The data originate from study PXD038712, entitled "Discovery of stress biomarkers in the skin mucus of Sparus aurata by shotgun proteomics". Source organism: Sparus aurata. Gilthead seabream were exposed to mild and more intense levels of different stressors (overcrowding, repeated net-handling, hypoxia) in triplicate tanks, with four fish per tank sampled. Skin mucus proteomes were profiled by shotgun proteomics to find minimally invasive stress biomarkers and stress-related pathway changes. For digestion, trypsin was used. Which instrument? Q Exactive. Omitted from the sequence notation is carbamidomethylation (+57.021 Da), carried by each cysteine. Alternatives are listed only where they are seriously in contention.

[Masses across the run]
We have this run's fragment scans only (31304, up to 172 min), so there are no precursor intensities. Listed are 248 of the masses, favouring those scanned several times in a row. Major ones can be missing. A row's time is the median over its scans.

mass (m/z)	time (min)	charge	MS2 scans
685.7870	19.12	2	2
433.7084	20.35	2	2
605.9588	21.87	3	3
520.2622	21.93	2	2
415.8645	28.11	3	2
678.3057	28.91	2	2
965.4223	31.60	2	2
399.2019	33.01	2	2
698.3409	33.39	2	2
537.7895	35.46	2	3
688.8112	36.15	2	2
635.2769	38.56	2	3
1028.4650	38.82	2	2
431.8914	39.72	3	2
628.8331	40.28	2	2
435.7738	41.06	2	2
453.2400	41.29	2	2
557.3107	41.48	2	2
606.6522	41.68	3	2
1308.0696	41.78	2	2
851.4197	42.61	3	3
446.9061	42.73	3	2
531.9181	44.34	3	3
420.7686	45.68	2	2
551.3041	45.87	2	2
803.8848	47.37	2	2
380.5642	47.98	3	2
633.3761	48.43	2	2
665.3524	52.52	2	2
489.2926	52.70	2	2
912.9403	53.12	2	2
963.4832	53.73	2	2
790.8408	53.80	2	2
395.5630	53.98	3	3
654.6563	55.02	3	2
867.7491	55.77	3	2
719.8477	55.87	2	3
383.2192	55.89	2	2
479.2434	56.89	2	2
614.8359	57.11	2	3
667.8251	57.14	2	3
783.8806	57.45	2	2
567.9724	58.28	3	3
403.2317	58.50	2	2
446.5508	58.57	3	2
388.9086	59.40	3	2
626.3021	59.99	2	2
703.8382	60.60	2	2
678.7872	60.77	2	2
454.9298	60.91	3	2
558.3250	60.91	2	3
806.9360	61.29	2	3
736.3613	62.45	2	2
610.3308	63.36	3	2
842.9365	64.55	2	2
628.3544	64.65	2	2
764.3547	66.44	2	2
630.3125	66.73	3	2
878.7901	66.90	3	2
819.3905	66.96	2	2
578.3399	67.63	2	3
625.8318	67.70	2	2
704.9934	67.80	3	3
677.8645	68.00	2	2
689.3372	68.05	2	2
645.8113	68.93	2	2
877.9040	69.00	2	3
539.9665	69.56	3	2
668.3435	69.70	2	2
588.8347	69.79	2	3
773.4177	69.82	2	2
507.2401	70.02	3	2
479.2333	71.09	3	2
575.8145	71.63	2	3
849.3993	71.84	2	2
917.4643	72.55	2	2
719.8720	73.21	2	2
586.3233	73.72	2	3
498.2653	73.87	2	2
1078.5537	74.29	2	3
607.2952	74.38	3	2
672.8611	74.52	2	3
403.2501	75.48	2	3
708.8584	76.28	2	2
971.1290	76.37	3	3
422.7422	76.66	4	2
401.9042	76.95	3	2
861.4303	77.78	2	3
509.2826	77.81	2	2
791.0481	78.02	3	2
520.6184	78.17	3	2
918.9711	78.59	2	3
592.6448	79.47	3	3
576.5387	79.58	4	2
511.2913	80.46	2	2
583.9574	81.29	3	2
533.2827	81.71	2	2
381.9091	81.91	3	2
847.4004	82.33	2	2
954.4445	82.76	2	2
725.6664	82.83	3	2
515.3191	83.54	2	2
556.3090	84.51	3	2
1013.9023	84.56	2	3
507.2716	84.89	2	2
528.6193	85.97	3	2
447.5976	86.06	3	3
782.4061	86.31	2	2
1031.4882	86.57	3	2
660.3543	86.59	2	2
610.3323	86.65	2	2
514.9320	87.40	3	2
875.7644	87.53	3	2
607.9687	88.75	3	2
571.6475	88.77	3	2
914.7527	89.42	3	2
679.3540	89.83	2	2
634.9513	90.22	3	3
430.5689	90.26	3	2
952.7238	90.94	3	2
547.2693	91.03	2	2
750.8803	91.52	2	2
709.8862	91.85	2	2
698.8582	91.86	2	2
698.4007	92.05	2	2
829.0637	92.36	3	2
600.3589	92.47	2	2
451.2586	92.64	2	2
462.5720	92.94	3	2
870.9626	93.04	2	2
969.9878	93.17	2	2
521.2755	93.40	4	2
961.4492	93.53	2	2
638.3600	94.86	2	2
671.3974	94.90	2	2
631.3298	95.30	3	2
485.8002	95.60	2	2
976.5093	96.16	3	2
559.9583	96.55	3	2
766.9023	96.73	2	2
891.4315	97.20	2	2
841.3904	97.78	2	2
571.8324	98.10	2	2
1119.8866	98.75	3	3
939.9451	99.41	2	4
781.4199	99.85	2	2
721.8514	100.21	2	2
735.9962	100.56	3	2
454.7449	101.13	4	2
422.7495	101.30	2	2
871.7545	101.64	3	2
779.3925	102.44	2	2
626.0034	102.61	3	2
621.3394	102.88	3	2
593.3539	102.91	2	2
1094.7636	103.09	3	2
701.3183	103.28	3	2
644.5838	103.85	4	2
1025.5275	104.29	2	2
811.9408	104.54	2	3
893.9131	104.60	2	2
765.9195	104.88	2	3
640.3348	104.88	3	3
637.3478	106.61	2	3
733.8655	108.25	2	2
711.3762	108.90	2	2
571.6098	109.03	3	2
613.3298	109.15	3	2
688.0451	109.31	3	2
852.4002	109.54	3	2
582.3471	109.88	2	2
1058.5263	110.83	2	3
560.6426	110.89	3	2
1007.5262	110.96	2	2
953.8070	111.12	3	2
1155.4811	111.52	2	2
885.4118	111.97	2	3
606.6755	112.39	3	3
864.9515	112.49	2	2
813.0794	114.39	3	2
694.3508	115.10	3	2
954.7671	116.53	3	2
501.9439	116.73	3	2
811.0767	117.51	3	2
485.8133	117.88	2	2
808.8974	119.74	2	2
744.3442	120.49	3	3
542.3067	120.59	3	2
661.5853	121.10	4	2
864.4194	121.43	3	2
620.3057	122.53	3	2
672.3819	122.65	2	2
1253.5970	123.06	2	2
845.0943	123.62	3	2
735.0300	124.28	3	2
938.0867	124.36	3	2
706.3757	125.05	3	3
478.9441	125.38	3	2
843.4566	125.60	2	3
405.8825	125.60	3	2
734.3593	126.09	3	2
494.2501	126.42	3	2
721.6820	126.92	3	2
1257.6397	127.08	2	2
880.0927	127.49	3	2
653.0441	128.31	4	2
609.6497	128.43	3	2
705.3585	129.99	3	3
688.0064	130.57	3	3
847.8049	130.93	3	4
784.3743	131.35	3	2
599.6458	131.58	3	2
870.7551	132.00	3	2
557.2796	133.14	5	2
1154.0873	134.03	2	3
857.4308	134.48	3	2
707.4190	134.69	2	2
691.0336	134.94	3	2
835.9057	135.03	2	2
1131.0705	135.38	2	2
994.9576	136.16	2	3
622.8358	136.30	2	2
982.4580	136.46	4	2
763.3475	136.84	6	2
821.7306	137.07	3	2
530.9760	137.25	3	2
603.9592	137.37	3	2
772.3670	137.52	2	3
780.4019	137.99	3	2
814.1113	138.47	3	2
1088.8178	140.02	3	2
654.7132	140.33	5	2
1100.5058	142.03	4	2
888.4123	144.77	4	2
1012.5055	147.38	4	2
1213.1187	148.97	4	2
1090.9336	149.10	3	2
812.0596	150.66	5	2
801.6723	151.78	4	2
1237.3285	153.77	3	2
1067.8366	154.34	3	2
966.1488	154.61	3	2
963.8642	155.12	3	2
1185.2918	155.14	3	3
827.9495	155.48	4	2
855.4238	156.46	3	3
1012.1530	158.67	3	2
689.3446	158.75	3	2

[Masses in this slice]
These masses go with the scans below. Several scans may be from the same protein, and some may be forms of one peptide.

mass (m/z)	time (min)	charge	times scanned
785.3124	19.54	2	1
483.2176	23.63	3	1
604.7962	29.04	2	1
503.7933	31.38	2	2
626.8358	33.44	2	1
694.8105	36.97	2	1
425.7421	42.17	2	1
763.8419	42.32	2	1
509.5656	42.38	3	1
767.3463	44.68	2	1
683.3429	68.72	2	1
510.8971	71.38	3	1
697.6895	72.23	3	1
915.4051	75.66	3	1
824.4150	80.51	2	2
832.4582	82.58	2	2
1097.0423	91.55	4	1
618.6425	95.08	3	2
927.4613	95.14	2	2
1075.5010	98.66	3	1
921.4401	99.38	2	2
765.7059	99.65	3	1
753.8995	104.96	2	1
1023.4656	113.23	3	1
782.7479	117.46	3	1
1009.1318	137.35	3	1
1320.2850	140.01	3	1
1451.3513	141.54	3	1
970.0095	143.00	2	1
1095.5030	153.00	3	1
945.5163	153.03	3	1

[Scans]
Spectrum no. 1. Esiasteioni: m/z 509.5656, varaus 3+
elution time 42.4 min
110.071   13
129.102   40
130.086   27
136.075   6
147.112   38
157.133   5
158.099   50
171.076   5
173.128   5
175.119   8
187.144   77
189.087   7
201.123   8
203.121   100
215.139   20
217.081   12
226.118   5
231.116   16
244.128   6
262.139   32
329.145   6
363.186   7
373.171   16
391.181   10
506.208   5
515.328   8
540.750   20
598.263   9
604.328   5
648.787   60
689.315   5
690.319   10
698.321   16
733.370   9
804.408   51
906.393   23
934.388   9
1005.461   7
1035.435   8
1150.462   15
Annotation:
  147.112 y1+
  262.139 y2+
  391.181 y3+
  506.208 y4+
  540.750 y9++
  598.263 y10++
  648.787 y11++
  698.321 y12++
  231.116 b2+
  129.102 y1-H2O+
  130.086 y1-NH3+
  244.128 y2-H2O+
  373.171 y3-H2O+
  689.315 y12-H2O++
  203.121 a2+
  173.128 internal VT-CO
  189.087 internal TD-CO
  201.123 internal VT
  217.081 internal TD
Possible identities: {"MVTDAERFADEDK": "near certain"}
Source protein: Endoplasmic reticulum chaperone BIP (HSPA5, A0A671V0X6)
Likely co-fragmented peptide: TLAEQLTDK/2 at m/z 509.77, with b2+ 215.139, y3+ 363.186, y5+ 604.328, y6+ 733.370, y7+ 804.408

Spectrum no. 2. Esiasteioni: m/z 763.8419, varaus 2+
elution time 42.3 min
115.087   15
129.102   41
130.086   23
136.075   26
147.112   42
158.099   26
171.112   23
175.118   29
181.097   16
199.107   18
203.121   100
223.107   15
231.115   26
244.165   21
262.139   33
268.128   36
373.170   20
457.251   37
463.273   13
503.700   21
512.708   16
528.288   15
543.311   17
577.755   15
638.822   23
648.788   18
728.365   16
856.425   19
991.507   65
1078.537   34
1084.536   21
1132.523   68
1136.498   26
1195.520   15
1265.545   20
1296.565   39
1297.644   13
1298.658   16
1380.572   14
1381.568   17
Same neutral mass as scan 1, at another charge and at about the same time. Recurring here: scan 1's b2+, y1+, y2+ and y11++.
Annotation:
  147.112 y1+
  262.139 y2+
  1195.520 y10+
  1296.565 y11+
  648.788 y11++
  231.115 b2+
  1136.498 b10+
  1265.545 b11+
  1380.572 b12+
  129.102 y1-H2O+
  130.086 y1-NH3+
  373.170 y3-H2O+
  203.121 a2+
  1381.568 b12+ isotope
Possible identities: {"MVTDAERFADEDK": "very likely"}
Source protein: Endoplasmic reticulum chaperone BIP (HSPA5, A0A671V0X6)

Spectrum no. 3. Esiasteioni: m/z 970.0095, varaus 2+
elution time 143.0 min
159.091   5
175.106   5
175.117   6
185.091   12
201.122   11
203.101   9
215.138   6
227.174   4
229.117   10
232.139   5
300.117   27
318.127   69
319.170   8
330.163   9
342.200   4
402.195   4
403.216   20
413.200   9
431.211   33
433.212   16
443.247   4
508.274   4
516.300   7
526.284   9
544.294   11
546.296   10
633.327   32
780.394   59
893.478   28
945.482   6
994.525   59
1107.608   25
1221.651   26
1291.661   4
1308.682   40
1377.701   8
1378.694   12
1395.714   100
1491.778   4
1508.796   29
Annotation:
  175.117 y1+
  232.139 y2+
  319.170 y3+
  433.212 y4+
  546.296 y5+
  633.327 y6+
  780.394 y7+
  893.478 y8+
  994.525 y9+
  1107.608 y10+
  1221.651 y11+
  1308.682 y12+
  1395.714 y13+
  1508.796 y14+
  203.101 b2+
  318.127 b3+
  431.211 b4+
  544.294 b5+
  945.482 b9+
  1291.661 y12-NH3+
  1377.701 y13-H2O+
  1378.694 y13-NH3+
  1491.778 y14-NH3+
  185.091 b2-H2O+
  300.117 b3-H2O+
  413.200 b4-H2O+
  526.284 b5-H2O+
  175.106 a2+
  403.216 a4+
  516.300 a5+
  201.122 internal LS
  215.138 internal LT
  227.174 internal LL
  229.117 internal DL
  330.163 internal TDL
  342.200 internal DLL
  402.195 internal LSSN
  443.247 internal TDLL
Possible identities: {"TTDLLSSNLTIFSLNSGR": "near certain"}
Source protein: Proteasome subunit beta (LOC115579010, A0A671XE49)

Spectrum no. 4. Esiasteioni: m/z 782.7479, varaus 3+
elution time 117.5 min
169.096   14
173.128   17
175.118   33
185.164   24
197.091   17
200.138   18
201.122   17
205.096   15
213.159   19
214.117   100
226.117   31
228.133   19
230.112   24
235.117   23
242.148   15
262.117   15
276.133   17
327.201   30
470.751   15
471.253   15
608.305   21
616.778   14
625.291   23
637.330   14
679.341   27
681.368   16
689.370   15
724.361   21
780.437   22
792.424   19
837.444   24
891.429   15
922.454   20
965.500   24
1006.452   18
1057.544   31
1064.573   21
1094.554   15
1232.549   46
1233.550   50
Annotation:
  625.291 y5+
  724.361 y6+
  837.444 y7+
  965.500 y8+
  1064.573 y9+
  235.117 b2+
  681.368 b6+
  780.437 b7+
  1057.544 b10+
Possible identities: {"HPTVVFVYGGPQVQLVNNSYK": "very likely"}
Source protein: dipeptidyl-peptidase IV (DPP9, A0A671VDL2)
Likely co-fragmented peptide: VNIVFNYDM[Oxidation]PEDSDTYLHR/3 at m/z 782.02, with y1+ 175.118, b2+ 214.117, b3+ 327.201, y5+ 689.370, y7+ 891.429, y8+ 1006.452, y10+ 1232.549

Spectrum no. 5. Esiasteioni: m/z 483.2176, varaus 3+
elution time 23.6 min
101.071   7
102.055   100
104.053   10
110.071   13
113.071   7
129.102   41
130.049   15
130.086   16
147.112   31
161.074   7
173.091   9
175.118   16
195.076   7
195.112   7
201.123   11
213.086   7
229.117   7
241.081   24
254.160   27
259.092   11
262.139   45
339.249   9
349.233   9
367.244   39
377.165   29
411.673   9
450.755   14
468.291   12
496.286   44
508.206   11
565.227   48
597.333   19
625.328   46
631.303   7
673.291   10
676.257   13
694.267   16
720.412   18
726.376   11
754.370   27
Annotation:
  147.112 y1+
  262.139 y2+
  377.165 y3+
  508.206 y4+
  565.227 y5+
  694.267 y6+
  254.160 b2+
  367.244 b3+
  496.286 b4+
  625.328 b5+
  754.370 b6+
  129.102 y1-H2O+
  130.086 y1-NH3+
  676.257 y6-H2O+
  349.233 b3-H2O+
  175.118 b3-H2O++
  339.249 a3+
  468.291 a4+
  597.333 a5+
  726.376 a6+
  241.081 internal EE-H2O
  259.092 internal EE
  102.055 imm. E
  104.053 imm. M
Possible identities: {"RPIEEEEGMDDK": "near certain"}
Source protein: Interleukin enhancer binding factor 3b (ILF3, A0A671Y3T2)

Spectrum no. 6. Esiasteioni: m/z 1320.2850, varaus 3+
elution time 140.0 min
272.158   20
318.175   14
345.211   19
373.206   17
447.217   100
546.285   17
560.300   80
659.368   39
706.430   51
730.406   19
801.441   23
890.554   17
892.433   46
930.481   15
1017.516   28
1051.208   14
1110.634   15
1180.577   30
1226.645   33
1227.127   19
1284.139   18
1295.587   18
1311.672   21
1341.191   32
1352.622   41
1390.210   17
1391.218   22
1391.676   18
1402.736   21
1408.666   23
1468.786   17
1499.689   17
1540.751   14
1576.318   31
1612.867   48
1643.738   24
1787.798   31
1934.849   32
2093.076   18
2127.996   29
Annotation:
  447.217 y4+
  560.300 y5+
  659.368 y6+
  730.406 y7+
  801.441 y8+
  930.481 y9+
  1017.516 y10+
  1180.577 y11+
  1352.622 y13+
  1499.689 y14+
  1643.738 y16+
  1787.798 y18+
  1934.849 y19+
Possible identities: {"APSVYGGAGGYGTRISQSQSVFGSGSFGDYSEAAVIGNEK isolated at M+1": "toss-up", "APSVYGGAGGYGTRISQSQ[Deamidated]SVFGSGSFGDYSEAAVIGNEK": "long shot", "APSVYGGAGGYGTRISQ[Deamidated]SQSVFGSGSFGDYSEAAVIGNEK": "long shot"}
Either deamidation, or the instrument picked a heavier isotope.
Source protein: Keratin 99 (LOC115581206, A0A671TU92) (or a close relative)

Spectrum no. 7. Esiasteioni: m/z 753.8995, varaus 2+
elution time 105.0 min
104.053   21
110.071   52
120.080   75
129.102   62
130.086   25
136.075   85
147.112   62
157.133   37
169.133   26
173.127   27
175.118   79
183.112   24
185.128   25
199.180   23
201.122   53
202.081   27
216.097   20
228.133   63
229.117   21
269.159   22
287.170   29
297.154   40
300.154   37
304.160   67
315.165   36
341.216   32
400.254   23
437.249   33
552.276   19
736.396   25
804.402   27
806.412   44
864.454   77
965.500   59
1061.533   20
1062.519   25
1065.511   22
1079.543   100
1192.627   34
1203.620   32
Annotation:
  175.118 y1+
  437.249 y3+
  552.276 y4+
  736.396 y6+
  864.454 y8+
  965.500 y9+
  1079.543 y10+
  1192.627 y11+
  202.081 b3+
  315.165 b4+
  1061.533 y10-H2O+
  1062.519 y10-NH3+
  297.154 b4-H2O+
  287.170 a4+
  157.133 internal AL-CO
  173.127 internal SL-CO
  183.112 internal SL-H2O
  185.128 internal AL
  201.122 internal SL
  216.097 internal NT
  228.133 internal LN
  229.117 internal LD
  300.154 internal ALD
  341.216 internal LLN
  136.075 imm. Y
Possible identities: {"GGSLLNTGAALDYVR": "near certain"}
Source protein: VWFA domain-containing protein (A0A671VFU9)

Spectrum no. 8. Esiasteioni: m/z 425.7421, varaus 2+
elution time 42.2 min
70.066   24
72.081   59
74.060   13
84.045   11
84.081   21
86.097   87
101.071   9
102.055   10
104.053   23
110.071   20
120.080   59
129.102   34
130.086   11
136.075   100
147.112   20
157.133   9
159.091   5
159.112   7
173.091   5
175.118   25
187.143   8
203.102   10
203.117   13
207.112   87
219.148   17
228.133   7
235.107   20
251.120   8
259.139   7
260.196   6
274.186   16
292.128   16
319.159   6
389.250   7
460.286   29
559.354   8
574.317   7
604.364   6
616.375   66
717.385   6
Annotation:
  175.118 y1+
  389.250 y3+
  460.286 y4+
  559.354 y5+
  616.375 y6+
  235.107 b2+
  292.128 b3+
  259.139 y2-NH3+
  207.112 a2+
  228.133 internal GVA
  72.081 imm. V
  74.060 imm. T
  86.097 imm. L/I
  136.075 imm. Y
Possible identities: {"AYGVALTR": "near certain"}
Source protein: Transketolase (TKTL2, A0A671UQV0)

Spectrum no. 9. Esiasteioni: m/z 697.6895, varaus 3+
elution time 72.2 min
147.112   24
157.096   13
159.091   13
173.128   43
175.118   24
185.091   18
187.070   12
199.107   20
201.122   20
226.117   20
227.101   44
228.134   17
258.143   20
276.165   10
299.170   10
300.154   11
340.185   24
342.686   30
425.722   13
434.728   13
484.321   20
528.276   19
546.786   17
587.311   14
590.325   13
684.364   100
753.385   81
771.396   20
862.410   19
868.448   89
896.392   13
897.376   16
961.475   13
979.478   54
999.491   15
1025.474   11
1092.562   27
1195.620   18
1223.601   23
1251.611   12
Annotation:
  147.112 y1+
  587.311 y5+
  684.364 y6+
  342.686 y6++
  771.396 y7+
  868.448 y8+
  434.728 y8++
  999.491 y9+
  528.276 b4+
  753.385 b6+
  425.722 b7++
  979.478 b8+
  1092.562 b9+
  546.786 b9++
  1223.601 b10+
  258.143 y2-NH3+
  961.475 b8-H2O+
  157.096 internal PS-CO
  185.091 internal PS
  199.107 internal PT
  226.117 internal PQ
  227.101 internal PE
  340.185 internal ELP
Possible identities: {"ERELPQPELMPSPPTNQK": "near certain"}
Source protein: Coiled-coil and C2 domain-containing protein 1B (CC2D1A, A0A671TIV2)

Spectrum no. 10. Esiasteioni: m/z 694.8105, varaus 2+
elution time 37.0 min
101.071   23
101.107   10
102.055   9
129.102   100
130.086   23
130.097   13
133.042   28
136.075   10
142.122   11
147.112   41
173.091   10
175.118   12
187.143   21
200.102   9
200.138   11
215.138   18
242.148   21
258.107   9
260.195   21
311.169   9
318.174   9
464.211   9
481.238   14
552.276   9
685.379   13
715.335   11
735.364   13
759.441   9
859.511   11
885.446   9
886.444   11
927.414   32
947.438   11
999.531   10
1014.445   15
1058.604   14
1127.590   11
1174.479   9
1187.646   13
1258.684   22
Annotation:
  147.112 y1+
  318.174 y3+
  481.238 y4+
  552.276 y5+
  715.335 y6+
  927.414 y8+
  464.211 y8++
  1014.445 y9+
  1174.479 y10+
  215.138 b2+
  129.102 y1-H2O+
  130.086 y1-NH3+
  187.143 a2+
  101.107 imm. K
  133.042 imm. C(cam)
  136.075 imm. Y
Possible identities: {"LTCSPDYAYGNK": "near certain"}
Source protein: peptidylprolyl isomerase (fkbp1ab, A0A671WV24)

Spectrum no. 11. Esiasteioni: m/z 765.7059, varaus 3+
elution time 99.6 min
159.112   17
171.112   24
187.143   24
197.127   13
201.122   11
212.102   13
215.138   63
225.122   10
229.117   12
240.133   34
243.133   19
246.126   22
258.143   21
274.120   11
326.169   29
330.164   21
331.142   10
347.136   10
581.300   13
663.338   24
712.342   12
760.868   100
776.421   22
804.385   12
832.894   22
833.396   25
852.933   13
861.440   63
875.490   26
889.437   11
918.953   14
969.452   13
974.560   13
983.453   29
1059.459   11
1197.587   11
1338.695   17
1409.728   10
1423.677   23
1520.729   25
Annotation: -
Possible identities: no reliable match

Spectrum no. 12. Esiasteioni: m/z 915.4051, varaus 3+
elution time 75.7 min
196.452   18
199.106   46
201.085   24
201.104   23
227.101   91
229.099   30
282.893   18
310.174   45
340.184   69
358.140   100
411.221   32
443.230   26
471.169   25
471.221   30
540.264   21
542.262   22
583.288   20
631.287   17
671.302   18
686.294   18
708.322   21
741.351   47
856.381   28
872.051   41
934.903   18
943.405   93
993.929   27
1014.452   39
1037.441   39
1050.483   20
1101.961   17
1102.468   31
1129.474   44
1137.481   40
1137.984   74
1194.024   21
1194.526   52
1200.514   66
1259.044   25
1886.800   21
Annotation: -
Possible identities: unidentified

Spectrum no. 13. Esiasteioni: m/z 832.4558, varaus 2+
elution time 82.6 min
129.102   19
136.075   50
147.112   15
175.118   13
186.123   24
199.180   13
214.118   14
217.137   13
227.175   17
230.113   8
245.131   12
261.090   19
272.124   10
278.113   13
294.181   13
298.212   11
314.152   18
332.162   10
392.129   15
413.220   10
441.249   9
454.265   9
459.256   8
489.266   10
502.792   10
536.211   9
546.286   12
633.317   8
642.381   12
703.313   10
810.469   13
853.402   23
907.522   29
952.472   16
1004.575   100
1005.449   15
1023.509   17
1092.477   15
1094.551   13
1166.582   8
Annotation:
  147.112 y1+
  642.381 y6+
  810.469 y8+
  907.522 y9+
  454.265 y9++
  1004.575 y10+
  502.792 y10++
  245.131 b2+
  332.162 b3+
  129.102 y1-H2O+
  314.152 b3-H2O+
  413.220 b4-H2O+
  217.137 a2+
Possible identities: {"MLSVTQPPPAPEVVAK": "very likely"}
Source protein: FERM domain containing kindlin 3b (FERMT3, A0A671WZP5)

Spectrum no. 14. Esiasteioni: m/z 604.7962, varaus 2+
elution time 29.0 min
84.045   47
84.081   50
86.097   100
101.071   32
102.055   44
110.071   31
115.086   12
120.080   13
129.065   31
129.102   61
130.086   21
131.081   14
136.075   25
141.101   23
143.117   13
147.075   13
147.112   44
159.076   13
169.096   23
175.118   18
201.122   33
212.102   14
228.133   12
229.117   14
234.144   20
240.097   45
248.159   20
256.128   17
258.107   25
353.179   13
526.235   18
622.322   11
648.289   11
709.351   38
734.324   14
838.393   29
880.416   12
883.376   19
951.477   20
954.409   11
Annotation:
  147.112 y1+
  248.159 y2+
  622.322 y5+
  709.351 y6+
  838.393 y7+
  951.477 y8+
  258.107 b2+
  129.102 y1-H2O+
  130.086 y1-NH3+
  240.097 b2-H2O+
  353.179 b3-H2O+
  102.055 a1+
  84.045 imm. E-H2O
  84.081 imm. K-NH3
  86.097 imm. L/I
  101.071 imm. Q
Possible identities: {"EQLESCTITK": "near certain"}
Source protein: Ephrin-B2a (EFNB2, A0A671XSN4)

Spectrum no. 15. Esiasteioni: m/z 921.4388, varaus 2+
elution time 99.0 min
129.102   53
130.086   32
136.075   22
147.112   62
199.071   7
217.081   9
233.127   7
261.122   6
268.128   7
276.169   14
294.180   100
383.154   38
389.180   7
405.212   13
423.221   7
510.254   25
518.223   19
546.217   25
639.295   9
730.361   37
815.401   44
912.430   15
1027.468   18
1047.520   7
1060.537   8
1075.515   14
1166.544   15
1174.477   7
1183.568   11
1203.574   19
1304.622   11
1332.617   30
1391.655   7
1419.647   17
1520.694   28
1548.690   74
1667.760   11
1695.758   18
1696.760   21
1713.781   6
Annotation:
  147.112 y1+
  294.180 y2+
  423.221 y3+
  510.254 y4+
  639.295 y5+
  1027.468 y8+
  1183.568 y9+
  730.361 y11++
  268.128 b3+
  383.154 b4+
  546.217 b5+
  815.401 b7+
  1075.515 b9+
  1203.574 b10+
  1332.617 b11+
  1419.647 b12+
  1548.690 b13+
  1695.758 b14+
  129.102 y1-H2O+
  130.086 y1-NH3+
  276.169 y2-H2O+
  405.212 y3-H2O+
  1166.544 y9-NH3+
  518.223 a5+
  1047.520 a9+
  1304.622 a11+
  1391.655 a12+
  1520.694 a13+
  1667.760 a14+
  912.430 prec-H2O++
  199.071 internal ES-H2O
  217.081 internal ES
  233.127 internal PY-CO
  261.122 internal PY
  389.180 internal PYQ
  136.075 imm. Y
  1696.760 b14+ isotope
Possible identities: {"[Gln->pyro-Glu]-QGVDYIRPYQESEFK": "near certain"}
Source protein: Proteasome subunit beta (LOC115579010, A0A671XE49)

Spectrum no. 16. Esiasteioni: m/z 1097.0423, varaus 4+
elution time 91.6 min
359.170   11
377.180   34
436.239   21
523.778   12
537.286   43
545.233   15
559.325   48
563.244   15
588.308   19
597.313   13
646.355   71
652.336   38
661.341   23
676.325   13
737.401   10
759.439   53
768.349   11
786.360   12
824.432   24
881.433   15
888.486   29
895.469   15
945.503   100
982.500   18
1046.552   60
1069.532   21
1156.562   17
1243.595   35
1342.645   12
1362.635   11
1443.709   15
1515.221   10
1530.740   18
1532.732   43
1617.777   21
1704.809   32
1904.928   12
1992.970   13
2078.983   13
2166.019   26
Annotation: -
Possible identities: unknown

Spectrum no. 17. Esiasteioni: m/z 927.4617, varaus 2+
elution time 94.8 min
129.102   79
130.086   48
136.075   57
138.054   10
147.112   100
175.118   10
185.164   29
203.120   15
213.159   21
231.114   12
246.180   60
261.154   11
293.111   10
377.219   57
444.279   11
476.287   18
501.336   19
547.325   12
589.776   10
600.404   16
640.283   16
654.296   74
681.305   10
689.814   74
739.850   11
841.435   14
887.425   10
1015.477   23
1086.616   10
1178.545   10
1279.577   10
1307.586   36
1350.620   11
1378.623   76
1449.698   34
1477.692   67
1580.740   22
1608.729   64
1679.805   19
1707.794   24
Annotation:
  147.112 y1+
  246.180 y2+
  377.219 y3+
  476.287 y4+
  547.325 y5+
  213.159 b2+
  887.425 b7+
  1015.477 b8+
  1178.545 b9+
  589.776 b9++
  1307.586 b10+
  654.296 b10++
  1378.623 b11+
  689.814 b11++
  1477.692 b12+
  1608.729 b13+
  1707.794 b14+
  129.102 y1-H2O+
  130.086 y1-NH3+
  681.305 b11-NH3++
  185.164 a2+
  1350.620 a11+
  1449.698 a12+
  1580.740 a13+
  1679.805 a14+
  203.120 internal VM-CO
  231.114 internal VM
  293.111 internal YE
  136.075 imm. Y
Possible identities: {"VLEEMREQYEAVMVK": "near certain"}
Source protein: Keratin 99 (LOC115581206, A0A671TU92) (or a close relative)

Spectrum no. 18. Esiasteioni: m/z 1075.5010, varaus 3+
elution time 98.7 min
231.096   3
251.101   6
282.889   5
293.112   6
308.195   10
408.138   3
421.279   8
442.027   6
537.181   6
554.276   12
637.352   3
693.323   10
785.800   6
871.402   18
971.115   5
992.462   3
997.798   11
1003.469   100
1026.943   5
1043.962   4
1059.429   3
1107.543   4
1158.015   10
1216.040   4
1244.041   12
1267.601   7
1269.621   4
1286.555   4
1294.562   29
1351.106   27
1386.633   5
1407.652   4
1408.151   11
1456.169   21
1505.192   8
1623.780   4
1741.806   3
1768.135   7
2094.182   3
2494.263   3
Annotation:
  1107.543 y11+
  554.276 y11++
  693.323 y13++
  1741.806 y16+
  871.402 y16++
  1158.015 y21++
  1244.041 y23++
  1294.562 y24++
  1351.106 y25++
  1407.652 y26++
  1456.169 y27++
  971.115 y27+++
  1003.469 y28+++
  637.352 b6+
  308.195 internal PPI
  421.279 internal PPII
  1408.151 y26++ isotope
Possible identities: {"SEPPIITGDTEEVDLQDYDVSQSSSSGGRR": "very likely"}
Source protein: DnaJ homolog subfamily A member 2 (DNAJA2, A0A671TQJ4)

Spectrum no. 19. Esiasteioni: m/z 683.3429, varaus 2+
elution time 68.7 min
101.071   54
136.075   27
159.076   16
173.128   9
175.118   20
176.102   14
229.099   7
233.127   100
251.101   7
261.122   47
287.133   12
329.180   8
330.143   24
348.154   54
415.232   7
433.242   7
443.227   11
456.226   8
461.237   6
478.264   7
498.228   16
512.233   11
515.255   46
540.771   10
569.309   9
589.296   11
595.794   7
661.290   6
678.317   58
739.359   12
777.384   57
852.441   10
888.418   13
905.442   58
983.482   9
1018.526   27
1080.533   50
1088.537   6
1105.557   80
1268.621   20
Annotation:
  175.118 y1+
  515.255 y4+
  678.317 y5+
  777.384 y6+
  905.442 y7+
  1018.526 y8+
  1105.557 y9+
  1268.621 y10+
  261.122 b2+
  348.154 b3+
  461.237 b4+
  589.296 b5+
  287.133 y2-NH3+
  498.228 y4-NH3+
  661.290 y5-NH3+
  888.418 y7-NH3+
  1088.537 y9-NH3+
  330.143 b3-H2O+
  443.227 b4-H2O+
  233.127 a2+
  433.242 a4+
  251.101 internal YS
  329.180 internal SLQ
  101.071 imm. Q
  136.075 imm. Y
Possible identities: {"PYSLQVYPNER": "near certain"}
Source protein: dipeptidyl-peptidase IV (DPP9, A0A671VDL2)

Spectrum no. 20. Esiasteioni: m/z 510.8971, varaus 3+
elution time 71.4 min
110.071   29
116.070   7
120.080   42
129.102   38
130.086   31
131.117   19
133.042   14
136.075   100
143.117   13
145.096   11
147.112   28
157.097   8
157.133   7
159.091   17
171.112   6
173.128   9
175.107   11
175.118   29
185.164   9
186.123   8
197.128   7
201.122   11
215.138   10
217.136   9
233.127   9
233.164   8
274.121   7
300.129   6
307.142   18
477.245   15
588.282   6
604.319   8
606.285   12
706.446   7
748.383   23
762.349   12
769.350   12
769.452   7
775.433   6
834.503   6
Annotation:
  147.112 y1+
  307.142 y2+
  477.245 y4+
  606.285 y5+
  769.350 y6+
  300.129 b3+
  129.102 y1-H2O+
  130.086 y1-NH3+
  588.282 y5-H2O+
  133.042 imm. C(cam)
  136.075 imm. Y
Possible identities: {"ANNMAPYYEGLCK": "near certain"}
Source protein: 26S proteasome non-ATPase regulatory subunit 6 (PSMD6, A0A671UKQ7)

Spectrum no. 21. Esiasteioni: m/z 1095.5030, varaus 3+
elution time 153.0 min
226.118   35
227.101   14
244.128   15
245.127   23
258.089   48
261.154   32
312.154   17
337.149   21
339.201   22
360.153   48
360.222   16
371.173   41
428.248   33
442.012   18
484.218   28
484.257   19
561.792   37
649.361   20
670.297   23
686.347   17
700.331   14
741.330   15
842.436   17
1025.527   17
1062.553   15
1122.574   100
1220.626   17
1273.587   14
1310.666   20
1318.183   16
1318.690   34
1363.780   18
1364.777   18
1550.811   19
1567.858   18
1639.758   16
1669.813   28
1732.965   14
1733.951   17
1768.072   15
Annotation:
  686.347 y6+
  1025.527 y9+
  1122.574 y10+
  561.792 y10++
  1310.666 y12+
  1669.813 y15+
  227.101 b2+
  337.149 b3-H2O+
  484.218 b4-H2O+
  670.297 b5-H2O+
  741.330 b6-H2O+
  360.153 internal PFD
Possible identities: {"EPQFWASMMESSGFPFDSTPPEIFSFTGK": "toss-up"}
Source protein: dipeptidyl-peptidase IV (DPP9, A0A671VDL2), if the peptide is right

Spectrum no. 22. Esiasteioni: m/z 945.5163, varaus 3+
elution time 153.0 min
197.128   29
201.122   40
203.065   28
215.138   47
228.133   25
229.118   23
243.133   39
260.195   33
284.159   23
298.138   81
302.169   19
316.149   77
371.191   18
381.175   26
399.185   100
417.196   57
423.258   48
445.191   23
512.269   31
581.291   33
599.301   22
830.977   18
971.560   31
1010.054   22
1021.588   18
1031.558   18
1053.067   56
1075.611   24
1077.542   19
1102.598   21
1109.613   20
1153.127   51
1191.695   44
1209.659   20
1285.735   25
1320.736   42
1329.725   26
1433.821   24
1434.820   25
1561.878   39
Annotation:
  260.195 y2+
  423.258 y3+
  1021.588 y8+
  1191.695 y10+
  1320.736 y11+
  1433.821 y12+
  1561.878 y13+
  830.977 y14++
  1053.067 y18++
  1109.613 y19++
  1153.127 y20++
  1209.659 y21++
  203.065 b2+
  316.149 b3+
  417.196 b4+
  298.138 b3-H2O+
  399.185 b4-H2O+
  512.269 b5-H2O+
  599.301 b6-H2O+
  197.128 internal LT-H2O
  201.122 internal SL
  215.138 internal LT
  228.133 internal VQ
  229.118 internal DL
  243.133 internal LE
  284.159 internal SLT-H2O
  302.169 internal SLT
  371.191 internal QIE
  445.191 internal SDLE
  1434.820 y12+ isotope
Possible identities: {"DSLTLSISDLEVQIEGLKEELVYLK": "near certain"}
Source protein: Keratin 99 (LOC115581206, A0A671TU92) (or a close relative)

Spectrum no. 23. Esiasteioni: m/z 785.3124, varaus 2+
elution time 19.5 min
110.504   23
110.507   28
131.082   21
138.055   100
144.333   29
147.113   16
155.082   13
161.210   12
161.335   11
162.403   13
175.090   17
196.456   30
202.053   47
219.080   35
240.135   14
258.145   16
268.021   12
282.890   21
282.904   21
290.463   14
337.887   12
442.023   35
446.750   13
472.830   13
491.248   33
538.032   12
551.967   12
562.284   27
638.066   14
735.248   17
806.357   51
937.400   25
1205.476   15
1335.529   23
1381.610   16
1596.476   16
Annotation:
  147.113 y1+
  491.248 y4+
  562.284 y5+
  806.357 y7+
  937.400 y8+
  219.080 b2+
  258.145 y2-H2O+
  1205.476 y11-NH3+
  155.082 b2-CH4SO+
Possible identities: {"AM[Oxidation]ENGNMDEASQEK": "very likely"}
Source protein: Oxysterol-binding protein (OSBPL2, A0A671TZI1)

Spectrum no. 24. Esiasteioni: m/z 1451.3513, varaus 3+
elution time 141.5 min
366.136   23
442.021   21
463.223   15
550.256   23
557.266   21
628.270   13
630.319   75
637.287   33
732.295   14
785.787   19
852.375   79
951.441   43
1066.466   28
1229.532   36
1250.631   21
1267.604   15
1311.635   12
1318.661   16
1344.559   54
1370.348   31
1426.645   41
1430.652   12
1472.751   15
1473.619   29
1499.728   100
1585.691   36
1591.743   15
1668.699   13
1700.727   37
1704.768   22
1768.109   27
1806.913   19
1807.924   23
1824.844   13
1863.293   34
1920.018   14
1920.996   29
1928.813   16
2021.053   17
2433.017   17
Annotation:
  463.223 y5+
  550.256 y6+
  637.287 y7+
  852.375 y9+
  951.441 y10+
  1066.466 y11+
  1229.532 y12+
  1344.559 y13+
  1585.691 y15+
  1700.727 y16+
  1928.813 y18+
  1426.645 y27++
  1704.768 y32++
  1499.728 b13+
  1806.913 b16+
  1920.018 b17+
  2021.053 b18+
  1267.604 b23-H2O++
  557.266 internal PSRSE
  1807.924 b16+ isotope
Possible identities: {"LVELEDMLPSRSEPPIITGDTEEVDLQDYDVSQSSSSGGR isolated at M+1": "very likely"}
Source protein: DnaJ homolog subfamily A member 2 (DNAJA2, A0A671TQJ4)

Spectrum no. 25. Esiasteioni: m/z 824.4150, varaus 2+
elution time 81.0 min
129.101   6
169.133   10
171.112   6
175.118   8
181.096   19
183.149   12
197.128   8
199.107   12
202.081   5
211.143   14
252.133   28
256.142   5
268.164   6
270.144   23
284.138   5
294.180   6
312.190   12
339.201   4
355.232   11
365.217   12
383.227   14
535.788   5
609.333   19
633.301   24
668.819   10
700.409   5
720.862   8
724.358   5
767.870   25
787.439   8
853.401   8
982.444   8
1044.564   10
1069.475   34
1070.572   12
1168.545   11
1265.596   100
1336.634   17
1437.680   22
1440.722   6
Annotation:
  175.118 y1+
  609.333 y5+
  724.358 y6+
  853.401 y7+
  982.444 y8+
  1069.475 y9+
  1168.545 y10+
  1265.596 y11+
  633.301 y11++
  1336.634 y12+
  668.819 y12++
  1437.680 y13+
  767.870 y14++
  211.143 b2+
  312.190 b3+
  383.227 b4+
  294.180 b3-H2O+
  365.217 b4-H2O+
  183.149 a2+
  355.232 a4+
  169.133 internal PV-CO
  171.112 internal PT-CO
  181.096 internal PT-H2O
  197.128 internal PV
  199.107 internal PT
  252.133 internal PTA-H2O
  268.164 internal APV
  270.144 internal PTA
Possible identities: {"IPTAPVSEEDYSLAR": "near certain"}
Source protein: Coiled-coil and C2 domain-containing protein 1B (CC2D1A, A0A671TIV2)
Likely co-fragmented peptide: SSDPWASNSTPASDPWSSAAARPK/3 at m/z 825.05, with y7+ 700.409, y8+ 787.439, y10+ 1070.572, y14+ 1440.722

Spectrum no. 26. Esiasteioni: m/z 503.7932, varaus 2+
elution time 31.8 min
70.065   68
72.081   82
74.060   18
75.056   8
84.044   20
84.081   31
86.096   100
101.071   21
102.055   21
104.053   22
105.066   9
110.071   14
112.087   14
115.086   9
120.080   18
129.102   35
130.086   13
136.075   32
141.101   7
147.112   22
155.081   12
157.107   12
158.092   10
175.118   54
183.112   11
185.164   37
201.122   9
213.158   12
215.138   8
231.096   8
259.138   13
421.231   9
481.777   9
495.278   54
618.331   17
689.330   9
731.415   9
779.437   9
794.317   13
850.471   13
Annotation:
  175.118 y1+
  779.437 y7+
  850.471 y8+
  618.331 b6+
  731.415 b7+
  157.107 y1-H2O+
  158.092 y1-NH3+
  259.138 y2-NH3+
  495.278 prec-NH3++
  215.138 internal LT
  72.081 imm. V
  74.060 imm. T
  86.096 imm. L/I
  112.087 imm. R-NH3
  136.075 imm. Y
Possible identities: {"RAYGVALTR": "near certain"}
Source protein: Transketolase (TKTL2, A0A671UQV0)

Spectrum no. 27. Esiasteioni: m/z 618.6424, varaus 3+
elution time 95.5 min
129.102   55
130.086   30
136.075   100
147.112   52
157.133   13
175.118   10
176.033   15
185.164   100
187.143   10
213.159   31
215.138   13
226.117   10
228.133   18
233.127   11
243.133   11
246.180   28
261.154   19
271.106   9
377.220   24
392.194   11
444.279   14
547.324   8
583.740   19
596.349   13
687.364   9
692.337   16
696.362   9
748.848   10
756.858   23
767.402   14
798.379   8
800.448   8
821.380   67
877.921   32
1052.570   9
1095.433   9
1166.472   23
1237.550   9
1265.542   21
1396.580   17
The same neutral mass as scan 17, at another charge. Recurring here: that scan's b2+, y1+, y2+, y3+ and y5+.
Annotation:
  147.112 y1+
  246.180 y2+
  377.220 y3+
  547.324 y5+
  692.337 y11++
  756.858 y12++
  821.380 y13++
  877.921 y14++
  213.159 b2+
  129.102 y1-H2O+
  130.086 y1-NH3+
  185.164 a2+
  215.138 internal LE-CO
  243.133 internal LE
  136.075 imm. Y
Possible identities: {"VLEEMREQYEAVMVK": "near certain"}
Source protein: Keratin 99 (LOC115581206, A0A671TU92) (or a close relative)

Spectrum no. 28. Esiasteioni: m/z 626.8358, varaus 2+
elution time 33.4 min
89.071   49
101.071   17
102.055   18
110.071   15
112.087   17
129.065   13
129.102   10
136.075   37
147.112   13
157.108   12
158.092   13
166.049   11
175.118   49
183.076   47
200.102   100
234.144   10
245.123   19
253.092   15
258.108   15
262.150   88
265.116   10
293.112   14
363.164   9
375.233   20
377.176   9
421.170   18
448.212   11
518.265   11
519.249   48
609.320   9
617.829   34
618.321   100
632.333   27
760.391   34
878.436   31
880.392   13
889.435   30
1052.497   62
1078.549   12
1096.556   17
Annotation:
  175.118 y1+
  262.150 y2+
  375.233 y3+
  1096.556 y9+
  878.436 b7+
  1078.549 b9+
  157.108 y1-H2O+
  158.092 y1-NH3+
  245.123 y2-NH3+
  617.829 prec-H2O++
  618.321 prec-NH3++
  101.071 imm. Q
  102.055 imm. E
  112.087 imm. R-NH3
  136.075 imm. Y
Possible identities: {"RTYQSLEISR": "very likely"}
Source protein: Keratin 99 (LOC115581206, A0A671TU92) (or a close relative)

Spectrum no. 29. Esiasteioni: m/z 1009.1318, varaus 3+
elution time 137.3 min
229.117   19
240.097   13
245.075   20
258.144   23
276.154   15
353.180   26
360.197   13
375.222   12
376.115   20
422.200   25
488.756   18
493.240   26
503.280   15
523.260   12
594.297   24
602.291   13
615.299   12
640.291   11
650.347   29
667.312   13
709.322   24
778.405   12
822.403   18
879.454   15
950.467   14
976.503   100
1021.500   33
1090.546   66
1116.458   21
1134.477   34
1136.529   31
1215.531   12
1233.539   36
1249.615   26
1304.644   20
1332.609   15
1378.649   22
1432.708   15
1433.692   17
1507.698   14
Annotation:
  276.154 y2+
  375.222 y3+
  503.280 y4+
  650.347 y5+
  778.405 y6+
  879.454 y7+
  976.503 y8+
  488.756 y8++
  1090.546 y9+
  1304.644 y11+
  1433.692 y12+
  258.144 b3+
  615.299 b6+
  1134.477 b11+
  1233.539 b12+
  1332.609 b13+
  1116.458 b11-H2O+
  1215.531 b12-H2O+
  229.117 internal EV
  245.075 internal DE
  376.115 internal MED
  602.291 internal PTQFQ
Possible identities: {"TGVDELSDSTEVVEMEDVNPTQFQVEK": "near certain"}
Source protein: dipeptidyl-peptidase IV (DPP9, A0A671VDL2)

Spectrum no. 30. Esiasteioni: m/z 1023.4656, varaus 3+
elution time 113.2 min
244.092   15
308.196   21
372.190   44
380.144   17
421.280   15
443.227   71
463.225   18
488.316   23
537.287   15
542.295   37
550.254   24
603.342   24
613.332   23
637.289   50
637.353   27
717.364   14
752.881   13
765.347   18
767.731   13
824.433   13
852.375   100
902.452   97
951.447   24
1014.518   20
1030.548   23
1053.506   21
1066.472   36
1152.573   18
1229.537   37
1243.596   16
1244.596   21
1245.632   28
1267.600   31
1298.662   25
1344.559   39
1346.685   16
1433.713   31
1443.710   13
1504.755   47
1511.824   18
Annotation:
  463.225 y5+
  550.254 y6+
  637.289 y7+
  765.347 y8+
  852.375 y9+
  951.447 y10+
  1066.472 y11+
  1229.537 y12+
  1344.559 y13+
  637.353 b6+
  308.196 internal PPI
  421.280 internal PPII
Possible identities: {"SEPPIITGDTEEVDLQDYDVSQSSSSGGR": "very likely"}
Source protein: DnaJ homolog subfamily A member 2 (DNAJA2, A0A671TQJ4)

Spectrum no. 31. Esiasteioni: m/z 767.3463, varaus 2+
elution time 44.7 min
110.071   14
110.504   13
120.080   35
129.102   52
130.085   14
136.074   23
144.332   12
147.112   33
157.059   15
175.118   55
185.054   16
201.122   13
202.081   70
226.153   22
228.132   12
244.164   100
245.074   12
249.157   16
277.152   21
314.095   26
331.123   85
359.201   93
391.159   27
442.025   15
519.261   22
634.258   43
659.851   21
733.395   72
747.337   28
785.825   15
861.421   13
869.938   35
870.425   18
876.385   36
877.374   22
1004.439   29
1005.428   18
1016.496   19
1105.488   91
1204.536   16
Annotation: -
Possible identities: unidentified

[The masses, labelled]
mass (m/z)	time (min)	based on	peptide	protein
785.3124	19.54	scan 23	AM[Oxidation]ENGNMDEASQEK	OSBPL2
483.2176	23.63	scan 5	RPIEEEEGMDDK	ILF3
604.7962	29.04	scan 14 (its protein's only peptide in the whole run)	EQLESCTITK	EFNB2 (rests on one peptide)
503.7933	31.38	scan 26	RAYGVALTR	TKTL2
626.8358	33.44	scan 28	RTYQSLEISR	Keratin 99 (A0A671TU92) (or a close relative)
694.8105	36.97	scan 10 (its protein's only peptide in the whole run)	LTCSPDYAYGNK	fkbp1ab (rests on one peptide)
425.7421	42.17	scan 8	AYGVALTR	TKTL2
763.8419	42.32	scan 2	MVTDAERFADEDK	HSPA5
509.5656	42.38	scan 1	MVTDAERFADEDK	HSPA5
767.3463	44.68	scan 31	not assigned	-
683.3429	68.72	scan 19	PYSLQVYPNER	DPP9
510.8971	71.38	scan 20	ANNMAPYYEGLCK	PSMD6
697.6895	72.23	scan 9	ERELPQPELMPSPPTNQK	CC2D1A
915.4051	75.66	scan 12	not assigned	-
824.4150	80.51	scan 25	IPTAPVSEEDYSLAR	CC2D1A
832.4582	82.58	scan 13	MLSVTQPPPAPEVVAK	FERMT3
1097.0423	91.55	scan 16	not assigned	-
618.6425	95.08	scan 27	VLEEMREQYEAVMVK	Keratin 99 (A0A671TU92) (or a close relative)
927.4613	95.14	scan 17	VLEEMREQYEAVMVK	Keratin 99 (A0A671TU92) (or a close relative)
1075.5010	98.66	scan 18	SEPPIITGDTEEVDLQDYDVSQSSSSGGRR	DNAJA2
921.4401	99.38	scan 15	[Gln->pyro-Glu]-QGVDYIRPYQESEFK	Proteasome subunit beta (A0A671XE49)
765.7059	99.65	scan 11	not assigned	-
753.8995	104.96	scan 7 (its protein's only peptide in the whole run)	GGSLLNTGAALDYVR	VWFA domain-containing protein (A0A671VFU9) (rests on one peptide)
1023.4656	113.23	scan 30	SEPPIITGDTEEVDLQDYDVSQSSSSGGR	DNAJA2
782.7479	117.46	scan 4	HPTVVFVYGGPQVQLVNNSYK	DPP9
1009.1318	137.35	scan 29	TGVDELSDSTEVVEMEDVNPTQFQVEK	DPP9
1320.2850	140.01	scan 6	APSVYGGAGGYGTRISQSQSVFGSGSFGDYSEAAVIGNEK isolated at M+1 (uncertain)	Keratin 99 (A0A671TU92) (or a close relative)
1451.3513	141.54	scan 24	LVELEDMLPSRSEPPIITGDTEEVDLQDYDVSQSSSSGGR isolated at M+1	DNAJA2
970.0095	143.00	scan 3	TTDLLSSNLTIFSLNSGR	Proteasome subunit beta (A0A671XE49)
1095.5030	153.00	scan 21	EPQFWASMMESSGFPFDSTPPEIFSFTGK (uncertain)	DPP9, if the peptide is right
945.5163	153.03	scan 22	DSLTLSISDLEVQIEGLKEELVYLK	Keratin 99 (A0A671TU92) (or a close relative)

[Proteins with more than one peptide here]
- Scans 3 and 15: 2 peptides of Proteasome subunit beta (LOC115579010, A0A671XE49). These scans cover residues 96-113 and 222-236 of its 275 residues.
- Scans 4, 19 and 29: 3 peptides of dipeptidyl-peptidase IV (DPP9, A0A671VDL2). These scans cover residues 68-94, 706-726 and 898-908 of its 932 residues. Scan 21 may belong here too.
- Scans 6, 17, 22, 27 and 28: 4 peptides of Keratin 99 (LOC115581206, A0A671TU92). These scans cover residues 129-168, 278-302, 335-349 and 388-397 of its 524 residues.
- Scans 8 and 26: 2 peptides of Transketolase (TKTL2, A0A671UQV0). These scans cover residues 323-331 of its 626 residues.
- Scans 9 and 25: 2 peptides of Coiled-coil and C2 domain-containing protein 1B (CC2D1A, A0A671TIV2). These scans cover residues 223-240 and 581-595 of its 995 residues.
- Scans 18, 24 and 30: 3 peptides of DnaJ homolog subfamily A member 2 (DNAJA2, A0A671TQJ4). These scans cover residues 350-390 of its 413 residues.